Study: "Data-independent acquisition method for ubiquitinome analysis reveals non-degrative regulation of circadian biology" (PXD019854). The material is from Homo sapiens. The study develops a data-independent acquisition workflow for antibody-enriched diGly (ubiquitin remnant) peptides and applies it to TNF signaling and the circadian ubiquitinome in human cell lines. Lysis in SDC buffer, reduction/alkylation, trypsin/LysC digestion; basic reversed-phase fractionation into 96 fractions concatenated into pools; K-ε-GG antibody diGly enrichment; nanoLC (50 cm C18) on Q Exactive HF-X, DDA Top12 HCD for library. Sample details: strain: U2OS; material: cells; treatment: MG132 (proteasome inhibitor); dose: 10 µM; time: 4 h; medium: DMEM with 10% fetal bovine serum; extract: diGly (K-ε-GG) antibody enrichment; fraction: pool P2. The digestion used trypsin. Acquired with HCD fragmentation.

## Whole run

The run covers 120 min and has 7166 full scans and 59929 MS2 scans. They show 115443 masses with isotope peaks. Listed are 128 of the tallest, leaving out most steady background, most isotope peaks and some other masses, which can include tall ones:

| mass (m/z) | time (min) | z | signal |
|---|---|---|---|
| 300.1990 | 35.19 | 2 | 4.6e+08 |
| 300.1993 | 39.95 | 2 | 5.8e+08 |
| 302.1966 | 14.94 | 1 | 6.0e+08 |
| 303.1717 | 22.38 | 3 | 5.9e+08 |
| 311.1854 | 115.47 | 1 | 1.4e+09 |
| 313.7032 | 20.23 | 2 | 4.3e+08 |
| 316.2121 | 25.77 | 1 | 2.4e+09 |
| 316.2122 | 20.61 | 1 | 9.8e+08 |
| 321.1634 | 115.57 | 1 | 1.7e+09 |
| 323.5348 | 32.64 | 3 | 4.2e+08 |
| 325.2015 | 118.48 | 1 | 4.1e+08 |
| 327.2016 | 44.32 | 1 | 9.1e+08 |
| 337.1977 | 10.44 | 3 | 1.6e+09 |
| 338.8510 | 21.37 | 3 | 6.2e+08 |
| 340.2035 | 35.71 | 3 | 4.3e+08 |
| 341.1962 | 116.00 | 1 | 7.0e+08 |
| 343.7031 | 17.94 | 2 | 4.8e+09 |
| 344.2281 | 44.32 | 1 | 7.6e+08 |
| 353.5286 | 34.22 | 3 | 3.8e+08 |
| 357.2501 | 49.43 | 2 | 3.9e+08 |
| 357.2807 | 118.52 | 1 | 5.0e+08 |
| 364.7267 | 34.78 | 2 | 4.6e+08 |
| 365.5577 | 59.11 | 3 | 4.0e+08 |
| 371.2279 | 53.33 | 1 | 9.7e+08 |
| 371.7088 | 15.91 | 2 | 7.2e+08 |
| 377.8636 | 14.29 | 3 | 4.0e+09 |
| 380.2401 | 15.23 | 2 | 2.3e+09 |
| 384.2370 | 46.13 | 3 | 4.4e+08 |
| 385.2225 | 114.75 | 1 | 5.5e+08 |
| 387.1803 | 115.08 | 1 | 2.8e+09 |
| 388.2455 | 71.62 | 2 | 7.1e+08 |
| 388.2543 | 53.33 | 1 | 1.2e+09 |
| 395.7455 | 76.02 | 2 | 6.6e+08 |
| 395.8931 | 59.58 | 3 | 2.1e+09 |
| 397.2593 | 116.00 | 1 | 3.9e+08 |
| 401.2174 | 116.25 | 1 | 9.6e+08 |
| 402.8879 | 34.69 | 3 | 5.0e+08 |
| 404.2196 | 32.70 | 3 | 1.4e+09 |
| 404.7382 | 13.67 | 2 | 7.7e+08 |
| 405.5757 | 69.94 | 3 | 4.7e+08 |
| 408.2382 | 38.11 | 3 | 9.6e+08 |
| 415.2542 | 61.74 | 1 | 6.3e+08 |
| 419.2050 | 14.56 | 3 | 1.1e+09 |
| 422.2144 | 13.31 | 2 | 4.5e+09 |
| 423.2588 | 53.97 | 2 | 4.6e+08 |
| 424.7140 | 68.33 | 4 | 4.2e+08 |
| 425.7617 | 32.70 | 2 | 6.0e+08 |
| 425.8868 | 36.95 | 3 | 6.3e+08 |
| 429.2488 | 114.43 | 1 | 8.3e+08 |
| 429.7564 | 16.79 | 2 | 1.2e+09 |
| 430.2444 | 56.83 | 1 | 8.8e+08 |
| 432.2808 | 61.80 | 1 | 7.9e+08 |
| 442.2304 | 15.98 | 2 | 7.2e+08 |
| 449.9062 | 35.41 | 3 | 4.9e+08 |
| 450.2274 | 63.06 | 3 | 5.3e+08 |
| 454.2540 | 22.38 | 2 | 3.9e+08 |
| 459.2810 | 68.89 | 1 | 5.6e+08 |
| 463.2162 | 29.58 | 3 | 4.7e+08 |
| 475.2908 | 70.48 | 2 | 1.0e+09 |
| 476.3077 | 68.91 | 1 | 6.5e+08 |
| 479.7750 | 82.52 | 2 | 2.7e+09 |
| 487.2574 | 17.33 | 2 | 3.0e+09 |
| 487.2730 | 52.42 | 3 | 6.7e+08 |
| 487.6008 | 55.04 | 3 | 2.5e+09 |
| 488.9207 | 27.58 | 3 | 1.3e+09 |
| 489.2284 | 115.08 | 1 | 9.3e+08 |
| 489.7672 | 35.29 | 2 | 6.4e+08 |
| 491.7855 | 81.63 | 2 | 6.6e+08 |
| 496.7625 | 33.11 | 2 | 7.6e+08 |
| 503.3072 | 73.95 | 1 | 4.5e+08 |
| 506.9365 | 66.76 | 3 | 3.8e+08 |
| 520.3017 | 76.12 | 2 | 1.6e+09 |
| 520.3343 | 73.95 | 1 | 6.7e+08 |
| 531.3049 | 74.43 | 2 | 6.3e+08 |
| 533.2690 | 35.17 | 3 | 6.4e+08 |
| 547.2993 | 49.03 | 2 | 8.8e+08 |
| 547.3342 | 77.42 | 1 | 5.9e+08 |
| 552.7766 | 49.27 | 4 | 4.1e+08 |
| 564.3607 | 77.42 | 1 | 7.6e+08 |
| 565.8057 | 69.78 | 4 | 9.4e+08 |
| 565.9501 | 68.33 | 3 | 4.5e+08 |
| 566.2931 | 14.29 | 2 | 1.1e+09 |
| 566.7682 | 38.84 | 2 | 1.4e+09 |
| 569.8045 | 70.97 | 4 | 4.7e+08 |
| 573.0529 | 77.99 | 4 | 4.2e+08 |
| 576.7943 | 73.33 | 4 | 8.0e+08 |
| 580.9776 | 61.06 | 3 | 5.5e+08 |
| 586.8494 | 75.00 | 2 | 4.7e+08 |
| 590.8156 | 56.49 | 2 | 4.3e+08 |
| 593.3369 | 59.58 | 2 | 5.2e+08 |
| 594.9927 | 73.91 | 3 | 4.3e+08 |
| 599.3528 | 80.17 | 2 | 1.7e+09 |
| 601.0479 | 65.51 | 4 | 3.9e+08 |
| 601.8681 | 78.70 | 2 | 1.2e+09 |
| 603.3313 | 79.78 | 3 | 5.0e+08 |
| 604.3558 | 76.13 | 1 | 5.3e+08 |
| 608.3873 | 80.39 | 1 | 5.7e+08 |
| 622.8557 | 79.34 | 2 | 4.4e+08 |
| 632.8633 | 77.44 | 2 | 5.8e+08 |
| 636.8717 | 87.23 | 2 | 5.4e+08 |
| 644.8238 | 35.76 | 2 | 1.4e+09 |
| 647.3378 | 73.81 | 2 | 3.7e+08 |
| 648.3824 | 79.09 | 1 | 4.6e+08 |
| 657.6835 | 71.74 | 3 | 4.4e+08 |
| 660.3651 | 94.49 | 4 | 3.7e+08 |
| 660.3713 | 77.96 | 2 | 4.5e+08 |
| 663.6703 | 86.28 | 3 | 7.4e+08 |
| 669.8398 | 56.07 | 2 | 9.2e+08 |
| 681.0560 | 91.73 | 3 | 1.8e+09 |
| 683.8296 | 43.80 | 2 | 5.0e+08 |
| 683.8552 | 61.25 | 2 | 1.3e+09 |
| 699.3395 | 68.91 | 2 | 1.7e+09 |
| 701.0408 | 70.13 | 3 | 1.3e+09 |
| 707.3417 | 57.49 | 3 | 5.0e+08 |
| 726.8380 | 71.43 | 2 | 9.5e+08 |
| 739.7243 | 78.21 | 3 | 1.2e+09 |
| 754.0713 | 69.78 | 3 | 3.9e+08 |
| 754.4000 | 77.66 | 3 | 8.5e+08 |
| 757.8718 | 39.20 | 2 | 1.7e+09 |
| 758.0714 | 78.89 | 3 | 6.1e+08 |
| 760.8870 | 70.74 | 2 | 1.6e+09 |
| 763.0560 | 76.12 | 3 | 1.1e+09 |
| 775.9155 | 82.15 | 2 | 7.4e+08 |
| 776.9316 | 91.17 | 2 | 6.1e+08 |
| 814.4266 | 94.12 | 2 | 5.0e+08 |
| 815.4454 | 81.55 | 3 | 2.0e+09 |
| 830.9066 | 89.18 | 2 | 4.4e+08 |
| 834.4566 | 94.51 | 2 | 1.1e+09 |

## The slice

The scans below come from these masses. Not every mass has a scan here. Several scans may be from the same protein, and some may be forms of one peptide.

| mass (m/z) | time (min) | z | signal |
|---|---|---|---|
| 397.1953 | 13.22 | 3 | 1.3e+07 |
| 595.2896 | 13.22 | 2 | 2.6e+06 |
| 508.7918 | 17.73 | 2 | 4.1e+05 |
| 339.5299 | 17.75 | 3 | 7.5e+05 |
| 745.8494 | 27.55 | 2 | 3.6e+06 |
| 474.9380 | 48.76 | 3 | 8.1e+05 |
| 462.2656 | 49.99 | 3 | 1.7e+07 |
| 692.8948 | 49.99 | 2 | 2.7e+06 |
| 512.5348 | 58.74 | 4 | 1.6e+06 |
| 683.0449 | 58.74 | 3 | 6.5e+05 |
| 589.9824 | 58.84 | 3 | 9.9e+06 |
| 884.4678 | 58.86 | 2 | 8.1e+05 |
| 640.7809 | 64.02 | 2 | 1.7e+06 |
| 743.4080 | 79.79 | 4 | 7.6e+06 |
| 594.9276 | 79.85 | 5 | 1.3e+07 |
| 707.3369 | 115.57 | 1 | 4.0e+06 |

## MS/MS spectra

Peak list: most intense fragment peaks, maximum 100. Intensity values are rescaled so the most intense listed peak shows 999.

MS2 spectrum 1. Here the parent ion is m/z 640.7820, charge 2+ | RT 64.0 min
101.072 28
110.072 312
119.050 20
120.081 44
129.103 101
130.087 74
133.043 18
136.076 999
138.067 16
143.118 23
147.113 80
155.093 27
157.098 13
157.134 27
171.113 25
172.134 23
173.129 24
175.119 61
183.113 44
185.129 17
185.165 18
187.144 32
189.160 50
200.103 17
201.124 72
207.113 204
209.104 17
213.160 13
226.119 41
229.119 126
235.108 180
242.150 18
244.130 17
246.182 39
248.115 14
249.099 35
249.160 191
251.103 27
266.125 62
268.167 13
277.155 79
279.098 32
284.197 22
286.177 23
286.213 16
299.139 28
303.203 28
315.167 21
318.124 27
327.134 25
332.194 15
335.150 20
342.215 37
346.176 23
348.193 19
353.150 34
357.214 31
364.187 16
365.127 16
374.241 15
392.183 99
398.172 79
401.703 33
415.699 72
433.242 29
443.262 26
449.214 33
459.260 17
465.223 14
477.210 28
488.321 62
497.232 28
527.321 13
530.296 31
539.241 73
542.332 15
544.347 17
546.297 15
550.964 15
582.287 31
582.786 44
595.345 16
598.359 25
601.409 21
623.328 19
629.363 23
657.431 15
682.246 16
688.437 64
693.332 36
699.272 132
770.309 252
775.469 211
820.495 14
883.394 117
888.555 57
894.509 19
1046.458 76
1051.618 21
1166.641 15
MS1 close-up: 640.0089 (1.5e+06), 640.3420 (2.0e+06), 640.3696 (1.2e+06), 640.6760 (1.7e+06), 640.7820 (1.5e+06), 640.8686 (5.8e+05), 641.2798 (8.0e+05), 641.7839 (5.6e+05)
Rank 1: AYYLAC(cam)GFC(cam)R
ID confidence: 99%
From: Dynactin subunit 4 (DCTN4, Q9UJW0)
Fragment matches:
- y1+, 175.119
- y2+, 335.150
- y4+, 539.241
- y5+, 699.272
- y6+, 770.309
- y7+, 883.394
- y8+, 1046.458
- b2+, 235.108
- b3+, 398.172
- y2-NH3+, 318.124
- y5-NH3+, 682.246
- a2+, 207.113
- internal-LA-CO, 157.134
- internal-LA, 185.129
- internal-YL-CO, 249.160
- internal-YL, 277.155
- internal-YY-CO, 299.139
- internal-YY, 327.134
- internal-YLA, 348.193
- internal-C(cam)GF, 365.127
- Imm-F, 120.081
- Imm-C(cam), 133.043
- Imm-Y, 136.076

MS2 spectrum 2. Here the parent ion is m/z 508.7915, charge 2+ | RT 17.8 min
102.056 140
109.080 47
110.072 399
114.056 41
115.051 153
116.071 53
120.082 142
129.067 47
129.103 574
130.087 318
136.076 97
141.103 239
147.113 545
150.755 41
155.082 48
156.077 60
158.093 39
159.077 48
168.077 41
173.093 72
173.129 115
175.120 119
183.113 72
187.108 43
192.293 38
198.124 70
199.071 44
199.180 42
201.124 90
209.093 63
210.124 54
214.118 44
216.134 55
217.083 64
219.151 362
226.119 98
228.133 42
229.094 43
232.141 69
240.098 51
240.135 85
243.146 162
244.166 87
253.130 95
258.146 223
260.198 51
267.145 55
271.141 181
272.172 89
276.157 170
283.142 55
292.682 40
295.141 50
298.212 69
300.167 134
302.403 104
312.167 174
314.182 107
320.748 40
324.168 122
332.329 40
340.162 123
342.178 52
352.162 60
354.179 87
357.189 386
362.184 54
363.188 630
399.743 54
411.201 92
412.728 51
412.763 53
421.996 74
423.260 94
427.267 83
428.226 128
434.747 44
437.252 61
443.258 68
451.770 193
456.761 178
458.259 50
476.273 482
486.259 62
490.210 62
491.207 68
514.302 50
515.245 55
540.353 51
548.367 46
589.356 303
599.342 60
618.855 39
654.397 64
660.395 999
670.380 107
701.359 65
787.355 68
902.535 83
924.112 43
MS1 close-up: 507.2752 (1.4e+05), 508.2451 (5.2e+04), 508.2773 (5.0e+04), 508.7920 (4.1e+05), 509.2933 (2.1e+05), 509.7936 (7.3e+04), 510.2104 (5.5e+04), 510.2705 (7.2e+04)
Rank 1: NK(gg)AILSEK
ID confidence: 99%
From: FAST kinase domain-containing protein 1, mitochondrial (FASTKD1, Q53R41)
Fragment matches:
- y1+, 147.113
- y2+, 276.157
- y3+, 363.188
- y4+, 476.273
- y5+, 589.356
- y6+, 660.395
- y7+, 902.535
- y7++, 451.770
- b2+, 357.189
- b3+, 428.226
- b5+, 654.397
- y1-H2O+, 129.103
- y1-NH3+, 130.087
- y2-H2O+, 258.146
- y4-H2O+, 458.259
- y7-NH3++, 443.258
- b2-NH3+, 340.162
- b3-NH3+, 411.201
- internal-AIL, 298.212
- internal-K(gg)AI, 427.267
- internal-K(gg)AIL, 540.353
- Imm-E, 102.056

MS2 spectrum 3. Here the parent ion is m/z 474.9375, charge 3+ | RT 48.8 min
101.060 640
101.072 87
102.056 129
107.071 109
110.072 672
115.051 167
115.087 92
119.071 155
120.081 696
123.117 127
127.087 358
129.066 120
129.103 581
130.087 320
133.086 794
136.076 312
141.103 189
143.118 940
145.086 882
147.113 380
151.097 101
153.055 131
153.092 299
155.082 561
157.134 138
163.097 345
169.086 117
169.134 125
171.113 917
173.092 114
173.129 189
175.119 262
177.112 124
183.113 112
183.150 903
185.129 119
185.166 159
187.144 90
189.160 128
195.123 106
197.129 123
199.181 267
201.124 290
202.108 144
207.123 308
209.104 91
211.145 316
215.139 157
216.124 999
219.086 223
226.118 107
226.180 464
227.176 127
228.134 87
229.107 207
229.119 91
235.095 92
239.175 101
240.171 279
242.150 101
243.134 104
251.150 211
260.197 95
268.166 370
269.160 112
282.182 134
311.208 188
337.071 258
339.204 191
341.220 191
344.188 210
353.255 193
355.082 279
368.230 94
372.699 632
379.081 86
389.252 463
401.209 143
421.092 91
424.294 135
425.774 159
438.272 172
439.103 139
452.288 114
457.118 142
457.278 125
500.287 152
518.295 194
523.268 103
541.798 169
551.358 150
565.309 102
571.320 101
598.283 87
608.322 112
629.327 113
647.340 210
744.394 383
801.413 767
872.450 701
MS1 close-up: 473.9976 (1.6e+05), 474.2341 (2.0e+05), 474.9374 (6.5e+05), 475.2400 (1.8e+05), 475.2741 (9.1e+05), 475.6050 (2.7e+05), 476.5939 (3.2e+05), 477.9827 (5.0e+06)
Rank 1: VALGPIAGPEEK(gg)K
ID confidence: 99%
From: FAST kinase domain-containing protein 1, mitochondrial (FASTKD1, Q53R41)
Fragment matches:
- y1+, 147.113
- y2+, 389.252
- y3+, 518.295
- y4+, 647.340
- y5+, 744.394
- y5++, 372.699
- y6+, 801.413
- y6++, 401.209
- y7+, 872.450
- y9++, 541.798
- b2+, 171.113
- b4+, 341.220
- b5+, 438.272
- b6+, 551.358
- y1-H2O+, 129.103
- y1-NH3+, 130.087
- y3-H2O+, 500.287
- y4-H2O+, 629.327
- a2+, 143.118
- internal-AGP, 226.118
- internal-ALG, 242.150
- internal-LGP, 268.166
- internal-PIA, 282.182
- internal-ALGP, 339.204
- internal-PEEK(gg), 598.283
- Imm-E, 102.056

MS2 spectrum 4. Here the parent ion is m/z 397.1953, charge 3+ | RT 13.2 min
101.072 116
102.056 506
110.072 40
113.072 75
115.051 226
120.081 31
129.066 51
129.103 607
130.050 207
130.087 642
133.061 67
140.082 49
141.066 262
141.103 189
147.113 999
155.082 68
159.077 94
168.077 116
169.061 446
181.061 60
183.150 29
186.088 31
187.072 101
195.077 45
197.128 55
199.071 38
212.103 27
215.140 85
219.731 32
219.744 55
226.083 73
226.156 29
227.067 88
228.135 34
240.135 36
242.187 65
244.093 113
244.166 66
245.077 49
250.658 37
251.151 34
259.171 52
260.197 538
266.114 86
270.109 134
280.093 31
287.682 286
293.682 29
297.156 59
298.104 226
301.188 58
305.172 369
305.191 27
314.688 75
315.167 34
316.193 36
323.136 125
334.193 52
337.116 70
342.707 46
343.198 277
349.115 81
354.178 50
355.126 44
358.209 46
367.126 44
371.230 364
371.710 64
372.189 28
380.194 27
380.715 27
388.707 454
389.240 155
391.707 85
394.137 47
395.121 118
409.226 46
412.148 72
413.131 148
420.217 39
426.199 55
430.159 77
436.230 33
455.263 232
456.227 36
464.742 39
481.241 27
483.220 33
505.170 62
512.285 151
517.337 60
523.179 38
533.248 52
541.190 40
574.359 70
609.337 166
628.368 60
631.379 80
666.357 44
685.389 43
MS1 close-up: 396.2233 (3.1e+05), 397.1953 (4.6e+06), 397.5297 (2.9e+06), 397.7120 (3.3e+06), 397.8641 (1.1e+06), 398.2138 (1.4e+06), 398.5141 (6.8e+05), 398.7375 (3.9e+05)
Rank 1: EGEDQK(gg)EIK
ID confidence: 99%
From: Dynactin subunit 4 (DCTN4, Q9UJW0)
Fragment matches:
- y1+, 147.113
- y2+, 260.197
- y3+, 389.240
- y4+, 631.379
- y4++, 316.193
- b2+, 187.072
- y1-H2O+, 129.103
- y1-NH3+, 130.087
- y2-H2O+, 242.187
- y3-H2O+, 371.230
- y5-NH3++, 371.710
- b2-H2O+, 169.061
- b3-H2O+, 298.104
- b4-H2O+, 413.131
- b5-H2O+, 541.190
- a1+, 102.056
- a2+, 159.077
- internal-GEDQ, 430.159
- Imm-Q, 101.072
Likely interfering peptide: QGPGPGGPK (2+, m/z 397.71): b2+ 186.088, y2+ 244.166, y3+ 301.188, y4+ 358.209, y5+ 455.263, y6+ 512.285, y7+ 609.337, y8+ 666.357

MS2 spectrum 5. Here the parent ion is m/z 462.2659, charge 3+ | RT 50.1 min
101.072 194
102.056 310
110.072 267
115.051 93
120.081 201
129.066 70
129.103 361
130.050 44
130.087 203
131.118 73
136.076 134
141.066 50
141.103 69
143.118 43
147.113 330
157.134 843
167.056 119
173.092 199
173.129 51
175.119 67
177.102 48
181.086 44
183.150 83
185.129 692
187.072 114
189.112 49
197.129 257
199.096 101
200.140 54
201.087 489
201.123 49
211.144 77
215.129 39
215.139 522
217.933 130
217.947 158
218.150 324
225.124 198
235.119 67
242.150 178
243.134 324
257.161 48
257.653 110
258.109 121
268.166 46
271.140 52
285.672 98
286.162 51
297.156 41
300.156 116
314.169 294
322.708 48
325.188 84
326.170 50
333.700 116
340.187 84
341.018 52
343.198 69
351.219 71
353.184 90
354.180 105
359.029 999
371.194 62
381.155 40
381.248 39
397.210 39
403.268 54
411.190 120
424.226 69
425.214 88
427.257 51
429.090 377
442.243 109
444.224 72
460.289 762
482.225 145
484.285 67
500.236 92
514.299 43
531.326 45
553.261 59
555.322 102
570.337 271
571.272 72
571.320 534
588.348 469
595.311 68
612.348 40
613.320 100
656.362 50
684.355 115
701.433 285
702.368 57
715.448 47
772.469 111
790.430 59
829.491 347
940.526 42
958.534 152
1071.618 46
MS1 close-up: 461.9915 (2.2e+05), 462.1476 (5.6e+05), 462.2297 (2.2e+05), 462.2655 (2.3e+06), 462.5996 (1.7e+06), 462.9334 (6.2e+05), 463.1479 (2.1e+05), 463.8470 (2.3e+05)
Rank 1: LAELEGALQK(gg)AK
ID confidence: 99%
From: Keratin, type II cuticular Hb3 (KRT83, P78385) (or a close relative), a common contaminant
Fragment matches:
- y1+, 147.113
- y2+, 218.150
- y3+, 460.289
- y4+, 588.348
- y5+, 701.433
- y5++, 351.219
- y6+, 772.469
- y7+, 829.491
- y8+, 958.534
- y9+, 1071.618
- b2+, 185.129
- b3+, 314.169
- b4+, 427.257
- b6+, 613.320
- b7+, 684.355
- y1-H2O+, 129.103
- y1-NH3+, 130.087
- y2-H2O+, 200.140
- y2-NH3+, 201.123
- y4-H2O+, 570.337
- y4-NH3+, 571.320
- y4-NH3++, 286.162
- y8-H2O+, 940.526
- b6-H2O+, 595.311
- a2+, 157.134
- a7+, 656.362
- internal-GAL, 242.150
- internal-EGA, 258.109
- internal-LEG, 300.156
- internal-LEGA, 371.194
- internal-QK(gg)A, 442.243
- internal-ALQK(gg), 555.322
- Imm-Q, 101.072
- Imm-E, 102.056

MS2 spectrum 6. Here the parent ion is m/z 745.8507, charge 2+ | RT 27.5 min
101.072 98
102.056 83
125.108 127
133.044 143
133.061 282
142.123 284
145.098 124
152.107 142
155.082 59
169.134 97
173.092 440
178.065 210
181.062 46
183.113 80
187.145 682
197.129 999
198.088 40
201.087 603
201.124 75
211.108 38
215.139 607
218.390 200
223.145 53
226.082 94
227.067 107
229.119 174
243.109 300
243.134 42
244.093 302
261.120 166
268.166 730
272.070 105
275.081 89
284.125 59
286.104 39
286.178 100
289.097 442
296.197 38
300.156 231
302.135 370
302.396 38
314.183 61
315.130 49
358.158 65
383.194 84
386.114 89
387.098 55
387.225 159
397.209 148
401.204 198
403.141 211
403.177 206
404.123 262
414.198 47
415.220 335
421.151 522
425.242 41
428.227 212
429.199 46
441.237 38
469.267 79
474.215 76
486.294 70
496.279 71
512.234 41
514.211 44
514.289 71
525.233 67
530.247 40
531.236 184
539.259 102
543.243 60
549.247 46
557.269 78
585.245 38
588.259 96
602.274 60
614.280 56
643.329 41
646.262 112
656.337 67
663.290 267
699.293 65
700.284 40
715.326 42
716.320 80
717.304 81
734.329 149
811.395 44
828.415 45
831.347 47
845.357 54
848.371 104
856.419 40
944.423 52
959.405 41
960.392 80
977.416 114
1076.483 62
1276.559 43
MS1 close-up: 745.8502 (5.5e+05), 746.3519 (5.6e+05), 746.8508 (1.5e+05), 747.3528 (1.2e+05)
Rank 1: LTAEVENAK(gg)C(cam)QN
ID confidence: 99%
From: Keratin, type II cuticular Hb3 (KRT83, P78385) (or a close relative), a common contaminant
Fragment matches:
- y1+, 133.061
- y2+, 261.120
- y3+, 421.151
- y4+, 663.290
- y5+, 734.329
- y6+, 848.371
- y7+, 977.416
- y8+, 1076.483
- y10+, 1276.559
- b2+, 215.139
- b3+, 286.178
- b4+, 415.220
- b5+, 514.289
- b6+, 643.329
- b8+, 828.415
- y2-H2O+, 243.109
- y2-NH3+, 244.093
- y3-H2O+, 403.141
- y3-NH3+, 404.123
- y4-NH3+, 646.262
- y5-NH3+, 717.304
- y6-NH3+, 831.347
- y7-H2O+, 959.405
- y7-NH3+, 960.392
- b2-H2O+, 197.129
- b3-H2O+, 268.166
- b4-H2O+, 397.209
- b5-H2O+, 496.279
- a2+, 187.145
- a4+, 387.225
- a5+, 486.294
- internal-TA-CO, 145.098
- internal-TA-H2O, 155.082
- internal-TA, 173.092
- internal-AE, 201.087
- internal-EV-CO, 201.124
- internal-EV-H2O, 211.108
- internal-EV, 229.119
- internal-TAE-H2O, 284.125
- internal-C(cam)Q, 289.097
- internal-AEV, 300.156
- internal-TAE, 302.135
- internal-AK(gg), 314.183
- internal-ENA, 315.130
- internal-TAEV, 401.204
- internal-K(gg)C(cam), 403.177
- internal-VENA, 414.198
- internal-NAK(gg), 428.227
- internal-AEVE, 429.199
- internal-AK(gg)C(cam), 474.215
- internal-K(gg)C(cam)Q, 531.236
- internal-ENAK(gg), 557.269
- internal-NAK(gg)C(cam), 588.259
- internal-AK(gg)C(cam)Q, 602.274
- Imm-Q, 101.072
- Imm-E, 102.056
- Imm-C(cam), 133.044

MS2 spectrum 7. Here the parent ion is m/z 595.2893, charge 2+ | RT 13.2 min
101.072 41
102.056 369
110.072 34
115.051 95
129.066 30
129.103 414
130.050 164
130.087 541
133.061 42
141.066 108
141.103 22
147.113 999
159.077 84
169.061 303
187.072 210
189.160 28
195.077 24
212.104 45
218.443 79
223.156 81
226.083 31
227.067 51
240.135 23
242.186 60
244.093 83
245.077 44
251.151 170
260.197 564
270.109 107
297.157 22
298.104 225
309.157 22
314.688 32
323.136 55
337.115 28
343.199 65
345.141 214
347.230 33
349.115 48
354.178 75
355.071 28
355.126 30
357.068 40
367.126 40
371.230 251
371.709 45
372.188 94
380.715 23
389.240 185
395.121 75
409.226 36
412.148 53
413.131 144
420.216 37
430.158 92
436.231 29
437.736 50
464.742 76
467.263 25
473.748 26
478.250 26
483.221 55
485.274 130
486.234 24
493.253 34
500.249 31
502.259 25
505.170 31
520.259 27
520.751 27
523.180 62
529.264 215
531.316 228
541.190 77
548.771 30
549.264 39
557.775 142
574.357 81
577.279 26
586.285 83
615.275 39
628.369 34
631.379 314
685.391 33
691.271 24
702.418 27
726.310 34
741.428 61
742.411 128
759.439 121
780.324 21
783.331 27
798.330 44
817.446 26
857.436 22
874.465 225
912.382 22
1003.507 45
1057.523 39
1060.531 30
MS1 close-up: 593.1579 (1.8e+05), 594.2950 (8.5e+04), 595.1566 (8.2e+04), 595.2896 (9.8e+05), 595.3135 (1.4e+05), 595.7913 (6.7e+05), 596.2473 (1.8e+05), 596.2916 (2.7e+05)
Same neutral mass as scan 4, at another charge and at about the same time. The peaks in common include scan 4's b2+, y1+, y2+, y3+ and y4+.
Rank 1: EGEDQK(gg)EIK
ID confidence: 99%
From: Dynactin subunit 4 (DCTN4, Q9UJW0)
Fragment matches:
- y1+, 147.113
- y2+, 260.197
- y3+, 389.240
- y4+, 631.379
- y5+, 759.439
- y6+, 874.465
- y6++, 437.736
- y7+, 1003.507
- y7++, 502.259
- y8+, 1060.531
- b2+, 187.072
- y1-H2O+, 129.103
- y1-NH3+, 130.087
- y2-H2O+, 242.186
- y3-H2O+, 371.230
- y5-H2O+, 741.428
- y5-NH3+, 742.411
- y5-NH3++, 371.709
- y6-NH3+, 857.436
- y7-H2O++, 493.253
- b2-H2O+, 169.061
- b3-H2O+, 298.104
- b4-H2O+, 413.131
- b5-H2O+, 541.190
- b6-H2O+, 783.331
- a1+, 102.056
- a2+, 159.077
- parent-H2O++, 586.285
- internal-ED-H2O, 227.067
- internal-DQ, 244.093
- internal-ED, 245.077
- internal-K(gg)E-H2O, 354.178
- internal-K(gg)E, 372.188
- internal-GEDQ, 430.158
- internal-K(gg)EI-H2O, 467.263
- internal-K(gg)EI, 485.274
- internal-DQK(gg), 486.234
- internal-QK(gg)E, 500.249
- internal-EDQK(gg), 615.275
- Imm-Q, 101.072

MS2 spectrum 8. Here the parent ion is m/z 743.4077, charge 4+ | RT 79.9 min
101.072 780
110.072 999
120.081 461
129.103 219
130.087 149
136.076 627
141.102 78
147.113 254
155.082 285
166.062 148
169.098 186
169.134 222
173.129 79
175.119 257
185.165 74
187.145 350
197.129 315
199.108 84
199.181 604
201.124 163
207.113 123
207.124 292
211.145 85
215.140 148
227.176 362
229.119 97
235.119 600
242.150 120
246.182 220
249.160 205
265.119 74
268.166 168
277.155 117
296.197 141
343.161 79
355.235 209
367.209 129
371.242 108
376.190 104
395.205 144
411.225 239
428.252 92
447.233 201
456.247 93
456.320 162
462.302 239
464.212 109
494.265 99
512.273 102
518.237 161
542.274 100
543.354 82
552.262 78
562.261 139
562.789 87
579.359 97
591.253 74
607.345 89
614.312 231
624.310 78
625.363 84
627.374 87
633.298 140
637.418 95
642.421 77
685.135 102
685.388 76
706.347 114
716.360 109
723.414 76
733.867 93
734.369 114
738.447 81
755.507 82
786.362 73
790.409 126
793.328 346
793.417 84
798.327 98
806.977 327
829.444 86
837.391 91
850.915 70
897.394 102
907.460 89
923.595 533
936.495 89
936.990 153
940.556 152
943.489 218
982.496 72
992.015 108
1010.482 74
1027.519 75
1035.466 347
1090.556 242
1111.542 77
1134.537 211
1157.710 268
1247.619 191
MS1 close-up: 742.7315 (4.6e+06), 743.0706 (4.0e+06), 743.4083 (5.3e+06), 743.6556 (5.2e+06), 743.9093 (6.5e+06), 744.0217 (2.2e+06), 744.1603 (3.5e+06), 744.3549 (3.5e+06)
Rank 1: FSPHM(ox)VAPAHPGLPTSGIPHPAIVSPIVK
ID confidence: 90%
From: Transcription factor 7-like 1 (TCF7L1, Q9HCS4)
Fragment matches:
- y1+, 147.113
- y2+, 246.182
- y4+, 456.320
- y5+, 543.354
- y6+, 642.421
- y7+, 755.507
- y9+, 923.595
- y9++, 462.302
- y11+, 1157.710
- y11++, 579.359
- y16++, 806.977
- y19++, 940.556
- y19+++, 627.374
- b7+, 786.362
- b17++, 850.915
- b18++, 907.460
- y1-H2O+, 129.103
- y1-NH3+, 130.087
- b5-CH4SO+, 552.262
- b10-CH4SO+, 1027.519
- a2+, 207.113
- internal-VAP, 268.166
- internal-PTSG, 343.161
- internal-PTSGI, 456.247
- Imm-H, 110.072
- Imm-F, 120.081

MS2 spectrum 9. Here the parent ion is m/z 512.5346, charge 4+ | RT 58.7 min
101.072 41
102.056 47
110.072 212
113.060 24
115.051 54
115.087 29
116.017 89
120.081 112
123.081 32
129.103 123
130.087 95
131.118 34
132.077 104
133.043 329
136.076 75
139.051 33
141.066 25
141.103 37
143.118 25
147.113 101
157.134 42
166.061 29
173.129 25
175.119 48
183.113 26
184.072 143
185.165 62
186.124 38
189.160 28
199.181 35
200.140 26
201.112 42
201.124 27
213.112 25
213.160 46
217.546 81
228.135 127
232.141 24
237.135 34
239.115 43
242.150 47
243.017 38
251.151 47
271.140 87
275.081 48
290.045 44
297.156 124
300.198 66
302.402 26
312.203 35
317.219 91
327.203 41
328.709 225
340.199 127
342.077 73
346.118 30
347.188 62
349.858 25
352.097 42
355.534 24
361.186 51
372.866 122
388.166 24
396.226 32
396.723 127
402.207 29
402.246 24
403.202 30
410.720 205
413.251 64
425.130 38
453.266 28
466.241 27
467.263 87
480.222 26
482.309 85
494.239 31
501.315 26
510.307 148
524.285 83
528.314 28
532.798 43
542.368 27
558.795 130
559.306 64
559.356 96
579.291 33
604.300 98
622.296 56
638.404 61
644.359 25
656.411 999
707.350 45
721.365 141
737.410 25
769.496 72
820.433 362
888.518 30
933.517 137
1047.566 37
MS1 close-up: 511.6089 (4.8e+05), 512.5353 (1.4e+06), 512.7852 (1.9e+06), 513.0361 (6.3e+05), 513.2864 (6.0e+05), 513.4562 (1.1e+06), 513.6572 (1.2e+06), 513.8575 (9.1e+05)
Rank 1: IQDHQVVINC(cam)AIPK(gg)GLK
ID confidence: 99%
From: Protein enabled homolog (ENAH, Q8N8S7)
Fragment matches:
- y1+, 147.113
- y3+, 317.219
- y4+, 559.356
- y5+, 656.411
- y5++, 328.709
- y6+, 769.496
- b2+, 242.150
- b4+, 494.239
- b5+, 622.296
- b6+, 721.365
- b6++, 361.186
- b7+, 820.433
- b7++, 410.720
- b8+, 933.517
- b8++, 467.263
- b9+, 1047.566
- b9++, 524.285
- b10++, 604.300
- y1-H2O+, 129.103
- y1-NH3+, 130.087
- b7-NH3++, 402.207
- a4+, 466.241
- internal-VI-CO, 185.165
- internal-QV-CO, 200.140
- internal-VI, 213.160
- internal-QV, 228.135
- internal-NC(cam), 275.081
- internal-PK(gg)-CO, 312.203
- internal-QVV, 327.203
- internal-PK(gg), 340.199
- internal-NC(cam)A, 346.118
- internal-INC(cam), 388.166
- internal-K(gg)GL, 413.251
- internal-DHQV, 480.222
- internal-IPK(gg)G, 510.307
- Imm-Q, 101.072
- Imm-H, 110.072
- Imm-C(cam), 133.043

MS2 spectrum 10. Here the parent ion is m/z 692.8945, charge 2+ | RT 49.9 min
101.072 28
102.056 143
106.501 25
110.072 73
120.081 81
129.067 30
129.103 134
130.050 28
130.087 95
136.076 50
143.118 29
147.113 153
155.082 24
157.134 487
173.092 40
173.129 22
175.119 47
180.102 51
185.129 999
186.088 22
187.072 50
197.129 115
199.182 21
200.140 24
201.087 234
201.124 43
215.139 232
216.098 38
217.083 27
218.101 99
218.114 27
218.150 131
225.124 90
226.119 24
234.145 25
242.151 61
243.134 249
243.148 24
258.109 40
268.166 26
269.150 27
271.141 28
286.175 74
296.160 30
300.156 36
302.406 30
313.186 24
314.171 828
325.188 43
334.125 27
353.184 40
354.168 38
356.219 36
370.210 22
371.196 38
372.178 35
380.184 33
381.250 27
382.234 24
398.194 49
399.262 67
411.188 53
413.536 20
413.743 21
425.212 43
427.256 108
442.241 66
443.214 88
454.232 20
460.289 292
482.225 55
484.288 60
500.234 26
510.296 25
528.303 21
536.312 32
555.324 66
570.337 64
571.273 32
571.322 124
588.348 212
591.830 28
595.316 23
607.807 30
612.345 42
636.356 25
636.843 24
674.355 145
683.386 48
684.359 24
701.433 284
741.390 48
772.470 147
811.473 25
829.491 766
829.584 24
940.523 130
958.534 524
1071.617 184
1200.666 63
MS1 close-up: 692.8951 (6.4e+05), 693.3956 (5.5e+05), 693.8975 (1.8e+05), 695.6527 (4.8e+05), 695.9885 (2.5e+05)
Same neutral mass as scan 5, in a different charge state and at about the same time. The peaks in common include scan 5's y2+, y3+, y4+, y5+, y6+, y7+, y8+ and y9+.
Rank 1: LAELEGALQK(gg)AK
ID confidence: 99%
From: Keratin, type II cuticular Hb3 (KRT83, P78385) (or a close relative), a common contaminant
Fragment matches:
- y1+, 147.113
- y2+, 218.150
- y3+, 460.289
- y4+, 588.348
- y5+, 701.433
- y6+, 772.470
- y7+, 829.491
- y8+, 958.534
- y9+, 1071.617
- y9++, 536.312
- y10+, 1200.666
- y11++, 636.356
- b2+, 185.129
- b3+, 314.171
- b4+, 427.256
- b7+, 684.359
- y1-H2O+, 129.103
- y1-NH3+, 130.087
- y2-H2O+, 200.140
- y2-NH3+, 201.124
- y4-H2O+, 570.337
- y4-NH3+, 571.322
- y8-H2O+, 940.523
- y10-H2O++, 591.830
- b3-H2O+, 296.160
- b6-H2O+, 595.316
- a2+, 157.134
- a3+, 286.175
- a4+, 399.262
- internal-GA, 129.067
- internal-AE-CO, 173.092
- internal-EG, 187.072
- internal-AE, 201.087
- internal-EL-CO, 215.139
- internal-EL-H2O, 225.124
- internal-LQ, 242.151
- internal-EL, 243.134
- internal-EGA, 258.109
- internal-LEG, 300.156
- internal-ALQ, 313.186
- internal-ELE-H2O, 354.168
- internal-GALQ, 370.210
- internal-LEGA, 371.196
- internal-ELE, 372.178
- internal-QK(gg)A, 442.241
- internal-AELE, 443.214
- internal-LQK(gg), 484.288
- internal-ALQK(gg), 555.324
- Imm-Q, 101.072
- Imm-E, 102.056

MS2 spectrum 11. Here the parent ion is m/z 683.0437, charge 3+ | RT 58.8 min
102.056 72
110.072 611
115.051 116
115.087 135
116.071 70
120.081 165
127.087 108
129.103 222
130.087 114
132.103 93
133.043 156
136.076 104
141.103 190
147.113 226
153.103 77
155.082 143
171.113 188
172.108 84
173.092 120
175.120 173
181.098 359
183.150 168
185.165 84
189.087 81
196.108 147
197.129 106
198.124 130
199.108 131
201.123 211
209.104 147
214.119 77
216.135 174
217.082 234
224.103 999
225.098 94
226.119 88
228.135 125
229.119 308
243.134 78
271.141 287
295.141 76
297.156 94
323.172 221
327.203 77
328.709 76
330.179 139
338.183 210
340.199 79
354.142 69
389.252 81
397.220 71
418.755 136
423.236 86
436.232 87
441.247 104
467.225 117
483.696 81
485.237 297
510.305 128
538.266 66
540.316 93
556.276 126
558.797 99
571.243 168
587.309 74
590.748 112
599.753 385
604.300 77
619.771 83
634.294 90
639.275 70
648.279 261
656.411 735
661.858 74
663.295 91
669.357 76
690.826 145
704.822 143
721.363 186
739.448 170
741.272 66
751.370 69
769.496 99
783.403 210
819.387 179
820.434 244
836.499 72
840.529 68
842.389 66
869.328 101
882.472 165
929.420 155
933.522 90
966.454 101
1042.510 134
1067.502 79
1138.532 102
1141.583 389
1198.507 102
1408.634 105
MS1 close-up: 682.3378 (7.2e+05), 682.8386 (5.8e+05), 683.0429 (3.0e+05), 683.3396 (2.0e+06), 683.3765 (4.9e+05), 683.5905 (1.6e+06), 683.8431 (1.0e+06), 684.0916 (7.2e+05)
Same neutral mass as scan 9, at another charge and at about the same time. Recurring here: scan 9's b6+, b7+, b8+, b10++, y1+, y5+, y5++ and y6+.
Rank 1: IQDHQVVINC(cam)AIPK(gg)GLK
ID confidence: 90%
From: Protein enabled homolog (ENAH, Q8N8S7)
Fragment matches:
- y1+, 147.113
- y5+, 656.411
- y5++, 328.709
- y6+, 769.496
- y7+, 840.529
- b6+, 721.363
- b7+, 820.434
- b8+, 933.522
- b10++, 604.300
- y1-H2O+, 129.103
- y1-NH3+, 130.087
- Imm-H, 110.072
- Imm-C(cam), 133.043

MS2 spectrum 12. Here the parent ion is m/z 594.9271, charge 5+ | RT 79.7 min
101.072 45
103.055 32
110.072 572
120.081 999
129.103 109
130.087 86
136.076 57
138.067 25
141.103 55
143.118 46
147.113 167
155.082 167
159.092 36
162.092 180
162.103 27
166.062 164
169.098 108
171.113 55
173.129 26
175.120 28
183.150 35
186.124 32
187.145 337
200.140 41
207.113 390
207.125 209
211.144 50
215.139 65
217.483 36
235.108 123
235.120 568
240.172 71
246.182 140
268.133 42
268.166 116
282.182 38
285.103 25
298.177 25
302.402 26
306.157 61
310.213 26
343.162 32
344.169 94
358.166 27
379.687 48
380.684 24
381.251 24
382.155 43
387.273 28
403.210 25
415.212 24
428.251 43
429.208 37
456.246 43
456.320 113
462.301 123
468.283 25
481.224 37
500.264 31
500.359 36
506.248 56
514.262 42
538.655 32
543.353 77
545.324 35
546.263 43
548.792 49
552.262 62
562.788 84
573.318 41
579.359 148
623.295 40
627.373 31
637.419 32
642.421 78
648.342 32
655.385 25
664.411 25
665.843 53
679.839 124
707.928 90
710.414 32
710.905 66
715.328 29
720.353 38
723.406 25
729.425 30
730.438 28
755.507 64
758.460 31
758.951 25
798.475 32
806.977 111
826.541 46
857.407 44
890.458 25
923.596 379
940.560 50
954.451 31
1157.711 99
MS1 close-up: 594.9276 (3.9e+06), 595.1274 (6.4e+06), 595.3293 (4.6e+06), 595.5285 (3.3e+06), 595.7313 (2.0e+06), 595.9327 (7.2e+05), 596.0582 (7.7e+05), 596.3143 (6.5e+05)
The same neutral mass as scan 8, at another charge and at about the same time. The peaks in common include scan 8's y7+, y9+, y9++, y11+, y11++, y16++, y19++ and y19+++.
Rank 1: FSPHM(ox)VAPAHPGLPTSGIPHPAIVSPIVK
ID confidence: 99%
From: Transcription factor 7-like 1 (TCF7L1, Q9HCS4)
Fragment matches:
- y1+, 147.113
- y2+, 246.182
- y4+, 456.320
- y5+, 543.353
- y6+, 642.421
- y7+, 755.507
- y8+, 826.541
- y9+, 923.596
- y9++, 462.301
- y11+, 1157.711
- y11++, 579.359
- y13++, 664.411
- y14++, 707.928
- y15++, 758.460
- y16++, 806.977
- y19++, 940.560
- y19+++, 627.373
- b2+, 235.108
- b6+, 715.328
- b6++, 358.166
- b9+, 954.451
- b10++, 546.263
- b12++, 623.295
- b13++, 679.839
- y1-H2O+, 129.103
- y1-NH3+, 130.087
- b5-CH4SO+, 552.262
- b9-CH4SO+, 890.458
- a2+, 207.113
- internal-AP-CO, 141.103
- internal-VA-CO, 143.118
- internal-PG, 155.082
- internal-AP, 169.098
- internal-VA, 171.113
- internal-LP-CO, 183.150
- internal-PH-CO, 207.125
- internal-LP, 211.144
- internal-PH, 235.120
- internal-VAP, 268.166
- internal-PAI, 282.182
- internal-HM(ox), 285.103
- internal-SPI, 298.177
- internal-PAH, 306.157
- internal-PIV, 310.213
- internal-PTSG, 343.162
- internal-PAIV, 381.251
- internal-PHM(ox), 382.155
- internal-PAHP, 403.210
- internal-PTSGI, 456.246
- internal-PAIVS, 468.283
- internal-PHM(ox)V, 481.224
- internal-PAHPGL, 573.318
- Imm-H, 110.072
- Imm-F, 120.081

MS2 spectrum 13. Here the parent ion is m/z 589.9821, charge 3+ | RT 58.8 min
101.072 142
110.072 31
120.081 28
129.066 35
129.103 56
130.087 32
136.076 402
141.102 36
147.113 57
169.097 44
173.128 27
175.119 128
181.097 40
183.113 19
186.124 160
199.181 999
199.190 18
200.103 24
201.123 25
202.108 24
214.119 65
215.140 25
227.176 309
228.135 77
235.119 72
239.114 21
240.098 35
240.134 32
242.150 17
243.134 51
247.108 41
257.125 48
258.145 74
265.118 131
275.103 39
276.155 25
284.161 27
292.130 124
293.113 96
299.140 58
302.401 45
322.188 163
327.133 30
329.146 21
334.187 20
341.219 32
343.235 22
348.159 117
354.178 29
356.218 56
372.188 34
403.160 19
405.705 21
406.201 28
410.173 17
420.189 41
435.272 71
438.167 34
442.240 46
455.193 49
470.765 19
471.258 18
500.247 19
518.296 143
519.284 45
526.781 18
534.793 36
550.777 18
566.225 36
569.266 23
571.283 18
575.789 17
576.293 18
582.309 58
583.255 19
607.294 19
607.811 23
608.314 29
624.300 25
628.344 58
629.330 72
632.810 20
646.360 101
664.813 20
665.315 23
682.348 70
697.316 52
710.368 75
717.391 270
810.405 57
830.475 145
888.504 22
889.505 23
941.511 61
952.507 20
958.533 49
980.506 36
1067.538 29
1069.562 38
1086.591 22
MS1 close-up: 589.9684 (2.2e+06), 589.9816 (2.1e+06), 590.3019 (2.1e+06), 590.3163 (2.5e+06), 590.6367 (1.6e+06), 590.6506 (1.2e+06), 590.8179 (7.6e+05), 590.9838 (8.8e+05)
Rank 1: LIEYYQQLAQK(gg)EK
ID confidence: 99%
From: Dynactin subunit 4 (DCTN4, Q9UJW0)
Fragment matches:
- y1+, 147.113
- y2+, 276.155
- y3+, 518.296
- y4+, 646.360
- y5+, 717.391
- y6+, 830.475
- y7+, 958.533
- y8+, 1086.591
- b2+, 227.176
- b3+, 356.218
- b4+, 519.284
- b5+, 682.348
- b6+, 810.405
- y1-H2O+, 129.103
- y1-NH3+, 130.087
- y2-H2O+, 258.145
- y4-H2O+, 628.344
- y4-NH3+, 629.330
- y7-NH3+, 941.511
- y7-H2O++, 470.765
- y7-NH3++, 471.258
- y8-NH3+, 1069.562
- y8-H2O++, 534.793
- a2+, 199.181
- internal-AQ, 200.103
- internal-IE-CO, 215.140
- internal-QL, 242.150
- internal-IE, 243.134
- internal-QQ, 257.125
- internal-EY-CO, 265.118
- internal-EY-H2O, 275.103
- internal-YQ, 292.130
- internal-EY, 293.113
- internal-YY-CO, 299.140
- internal-YY, 327.133
- internal-K(gg)E-H2O, 354.178
- internal-K(gg)E, 372.188
- internal-IEY, 406.201
- internal-YQQ, 420.189
- internal-AQK(gg), 442.240
- internal-YYQ, 455.193
- internal-QK(gg)E, 500.247
- internal-IEYY, 569.266
- internal-AQK(gg)E, 571.283
- internal-YYQQ, 583.255
- Imm-Q, 101.072
- Imm-Y, 136.076

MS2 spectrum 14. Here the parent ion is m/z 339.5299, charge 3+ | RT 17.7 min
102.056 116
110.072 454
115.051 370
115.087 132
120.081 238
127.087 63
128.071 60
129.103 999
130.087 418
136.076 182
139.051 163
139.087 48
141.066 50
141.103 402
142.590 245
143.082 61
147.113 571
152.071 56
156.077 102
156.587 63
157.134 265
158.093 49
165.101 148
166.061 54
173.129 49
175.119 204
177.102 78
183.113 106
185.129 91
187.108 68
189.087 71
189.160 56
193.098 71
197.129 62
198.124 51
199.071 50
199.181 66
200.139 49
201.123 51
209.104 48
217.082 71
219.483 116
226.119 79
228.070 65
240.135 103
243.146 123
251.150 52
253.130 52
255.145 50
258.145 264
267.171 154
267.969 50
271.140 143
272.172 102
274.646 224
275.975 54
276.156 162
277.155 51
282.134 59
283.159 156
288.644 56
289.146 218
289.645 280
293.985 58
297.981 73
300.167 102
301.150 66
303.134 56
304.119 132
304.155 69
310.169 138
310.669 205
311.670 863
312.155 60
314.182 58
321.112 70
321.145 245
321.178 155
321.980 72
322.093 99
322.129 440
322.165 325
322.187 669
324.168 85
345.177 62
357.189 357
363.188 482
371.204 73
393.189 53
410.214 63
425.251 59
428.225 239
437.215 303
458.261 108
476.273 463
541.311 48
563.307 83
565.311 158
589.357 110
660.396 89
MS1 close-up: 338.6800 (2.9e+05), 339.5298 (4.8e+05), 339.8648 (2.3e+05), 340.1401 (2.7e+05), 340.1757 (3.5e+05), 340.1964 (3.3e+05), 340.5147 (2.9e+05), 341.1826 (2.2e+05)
The same neutral mass as scan 2, at another charge and at about the same time. Shared peaks include that scan's b2+, b3+, y1+, y2+, y3+, y4+, y5+ and y6+.
Rank 1: NK(gg)AILSEK
ID confidence: 99%
From: FAST kinase domain-containing protein 1, mitochondrial (FASTKD1, Q53R41)
Fragment matches:
- y1+, 147.113
- y2+, 276.156
- y3+, 363.188
- y4+, 476.273
- y5+, 589.357
- y6+, 660.396
- b2+, 357.189
- b3+, 428.225
- b4+, 541.311
- y1-H2O+, 129.103
- y1-NH3+, 130.087
- y2-H2O+, 258.145
- y3-H2O+, 345.177
- y4-H2O+, 458.261
- y6-NH3++, 322.187
- b3-H2O+, 410.214
- Imm-E, 102.056

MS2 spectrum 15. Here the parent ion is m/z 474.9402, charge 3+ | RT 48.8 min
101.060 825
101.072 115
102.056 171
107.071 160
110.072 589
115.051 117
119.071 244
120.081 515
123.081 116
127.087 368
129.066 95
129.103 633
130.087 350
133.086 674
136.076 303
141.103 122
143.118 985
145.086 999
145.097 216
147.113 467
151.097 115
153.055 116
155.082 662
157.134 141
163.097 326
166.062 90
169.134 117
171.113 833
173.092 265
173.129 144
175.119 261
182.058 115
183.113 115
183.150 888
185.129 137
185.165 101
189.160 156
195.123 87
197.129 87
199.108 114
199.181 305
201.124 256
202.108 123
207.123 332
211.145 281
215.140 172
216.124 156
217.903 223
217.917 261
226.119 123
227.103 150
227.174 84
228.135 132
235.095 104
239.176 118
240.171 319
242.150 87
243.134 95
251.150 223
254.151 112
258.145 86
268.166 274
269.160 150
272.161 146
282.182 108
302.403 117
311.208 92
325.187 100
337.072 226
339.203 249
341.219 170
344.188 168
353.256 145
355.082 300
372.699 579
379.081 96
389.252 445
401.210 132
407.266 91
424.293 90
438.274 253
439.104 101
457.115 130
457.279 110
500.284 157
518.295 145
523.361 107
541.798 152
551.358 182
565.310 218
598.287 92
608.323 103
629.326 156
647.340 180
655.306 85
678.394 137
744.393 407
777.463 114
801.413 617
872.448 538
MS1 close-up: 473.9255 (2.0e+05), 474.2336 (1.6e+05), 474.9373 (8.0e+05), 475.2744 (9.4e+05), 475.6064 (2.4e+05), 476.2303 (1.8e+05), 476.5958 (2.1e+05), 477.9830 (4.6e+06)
The same precursor as scan 3 and at about the same time. Recurring here: that scan's y3+, y4+, y5+, y5++, y6+, y6++, y7+ and y9++.
Rank 1: VALGPIAGPEEK(gg)K
ID confidence: 90%
From: FAST kinase domain-containing protein 1, mitochondrial (FASTKD1, Q53R41)
Fragment matches:
- y1+, 147.113
- y2+, 389.252
- y3+, 518.295
- y4+, 647.340
- y5+, 744.393
- y5++, 372.699
- y6+, 801.413
- y6++, 401.210
- y7+, 872.448
- y9++, 541.798
- b2+, 171.113
- b4+, 341.219
- b5+, 438.274
- b6+, 551.358
- y1-H2O+, 129.103
- y1-NH3+, 130.087
- y3-H2O+, 500.284
- y4-H2O+, 629.326
- a2+, 143.118
- a6+, 523.361
- internal-AGP, 226.119
- internal-ALG, 242.150
- internal-LGP, 268.166
- internal-PIA, 282.182
- internal-ALGP, 339.203
- internal-PEEK(gg), 598.287
- Imm-E, 102.056

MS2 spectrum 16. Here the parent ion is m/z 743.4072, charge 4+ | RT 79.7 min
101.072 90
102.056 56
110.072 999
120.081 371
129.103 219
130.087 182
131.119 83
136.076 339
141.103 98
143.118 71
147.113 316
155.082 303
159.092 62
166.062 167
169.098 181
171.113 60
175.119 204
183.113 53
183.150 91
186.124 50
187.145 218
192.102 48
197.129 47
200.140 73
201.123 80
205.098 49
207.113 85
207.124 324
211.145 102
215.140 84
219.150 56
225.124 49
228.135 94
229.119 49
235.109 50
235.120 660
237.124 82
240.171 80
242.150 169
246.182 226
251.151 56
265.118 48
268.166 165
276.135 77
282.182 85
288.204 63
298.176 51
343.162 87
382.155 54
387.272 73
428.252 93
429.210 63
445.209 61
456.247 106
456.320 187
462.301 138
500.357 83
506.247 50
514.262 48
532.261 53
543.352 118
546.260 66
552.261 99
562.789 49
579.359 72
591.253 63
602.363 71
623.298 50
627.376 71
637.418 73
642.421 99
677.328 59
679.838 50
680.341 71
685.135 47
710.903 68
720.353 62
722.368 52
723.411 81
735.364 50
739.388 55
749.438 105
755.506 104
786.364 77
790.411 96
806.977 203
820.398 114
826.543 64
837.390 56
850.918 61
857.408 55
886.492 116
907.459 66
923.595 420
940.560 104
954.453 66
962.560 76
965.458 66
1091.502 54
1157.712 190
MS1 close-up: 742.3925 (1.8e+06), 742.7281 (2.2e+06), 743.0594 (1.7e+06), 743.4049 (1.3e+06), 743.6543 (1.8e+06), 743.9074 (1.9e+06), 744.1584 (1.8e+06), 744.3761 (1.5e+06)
Same neutral mass as scan 12, in a different charge state and at about the same time. Recurring here: that scan's y8+, y9+, y9++, y11+, y11++, y16++, y19++ and y19+++.
Rank 1: FSPHM(ox)VAPAHPGLPTSGIPHPAIVSPIVK
ID confidence: 99%
From: Transcription factor 7-like 1 (TCF7L1, Q9HCS4)
Fragment matches:
- y1+, 147.113
- y2+, 246.182
- y4+, 456.320
- y5+, 543.352
- y6+, 642.421
- y7+, 755.506
- y8+, 826.543
- y9+, 923.595
- y9++, 462.301
- y11+, 1157.712
- y11++, 579.359
- y16++, 806.977
- y19++, 940.560
- y19+++, 627.376
- b2+, 235.109
- b7+, 786.364
- b9+, 954.453
- b10++, 546.260
- b12++, 623.298
- b13++, 679.838
- b17++, 850.918
- b18++, 907.459
- y1-H2O+, 129.103
- y1-NH3+, 130.087
- b5-CH4SO+, 552.261
- b7-CH4SO+, 722.368
- a2+, 207.113
- internal-VAP, 268.166
- internal-PAI, 282.182
- internal-SPI, 298.176
- internal-PTSG, 343.162
- internal-PHM(ox), 382.155
- internal-PTSGI, 456.247
- Imm-H, 110.072
- Imm-F, 120.081
- b13++ M+1, 680.341

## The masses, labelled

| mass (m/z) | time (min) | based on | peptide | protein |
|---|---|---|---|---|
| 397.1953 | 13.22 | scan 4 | EGEDQK(gg)EIK | DCTN4 |
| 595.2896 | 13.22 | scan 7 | EGEDQK(gg)EIK | DCTN4 |
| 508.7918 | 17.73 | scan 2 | NK(gg)AILSEK | FASTKD1 |
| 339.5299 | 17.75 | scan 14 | NK(gg)AILSEK | FASTKD1 |
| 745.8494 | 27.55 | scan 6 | LTAEVENAK(gg)C(cam)QN | KRT83 (or a close relative), a contaminant |
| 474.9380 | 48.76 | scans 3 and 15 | VALGPIAGPEEK(gg)K | FASTKD1 |
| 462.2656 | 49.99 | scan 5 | LAELEGALQK(gg)AK | KRT83 (or a close relative), a contaminant |
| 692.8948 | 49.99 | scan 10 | LAELEGALQK(gg)AK | KRT83 (or a close relative), a contaminant |
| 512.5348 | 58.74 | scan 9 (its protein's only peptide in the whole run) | IQDHQVVINC(cam)AIPK(gg)GLK | ENAH (rests on one peptide) |
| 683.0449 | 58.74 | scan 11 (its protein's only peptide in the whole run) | IQDHQVVINC(cam)AIPK(gg)GLK | ENAH (rests on one peptide) |
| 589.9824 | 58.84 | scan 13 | LIEYYQQLAQK(gg)EK | DCTN4 |
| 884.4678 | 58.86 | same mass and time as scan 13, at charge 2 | LIEYYQQLAQK(gg)EK | DCTN4 |
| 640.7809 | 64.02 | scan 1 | AYYLAC(cam)GFC(cam)R | DCTN4 |
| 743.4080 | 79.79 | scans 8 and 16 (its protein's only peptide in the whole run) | FSPHM(ox)VAPAHPGLPTSGIPHPAIVSPIVK | TCF7L1 (rests on one peptide) |
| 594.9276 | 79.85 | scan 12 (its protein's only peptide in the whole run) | FSPHM(ox)VAPAHPGLPTSGIPHPAIVSPIVK | TCF7L1 (rests on one peptide) |
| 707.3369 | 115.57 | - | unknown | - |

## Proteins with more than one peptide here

- Scans 1, 4, 7 and 13: 3 peptides of Dynactin subunit 4 (DCTN4, Q9UJW0). These scans cover residues 106-115, 147-159 and 207-215 of its 460 residues.
- Scans 2, 3, 14 and 15: 2 peptides of FAST kinase domain-containing protein 1, mitochondrial (FASTKD1, Q53R41). These scans cover residues 59-66 and 311-323 of its 847 residues.
- Scans 5, 6 and 10: 2 peptides of Keratin, type II cuticular Hb3 (KRT83, P78385), a common contaminant. These scans cover residues 337-348 and 373-384 of its 493 residues. Each could also come from a close relative.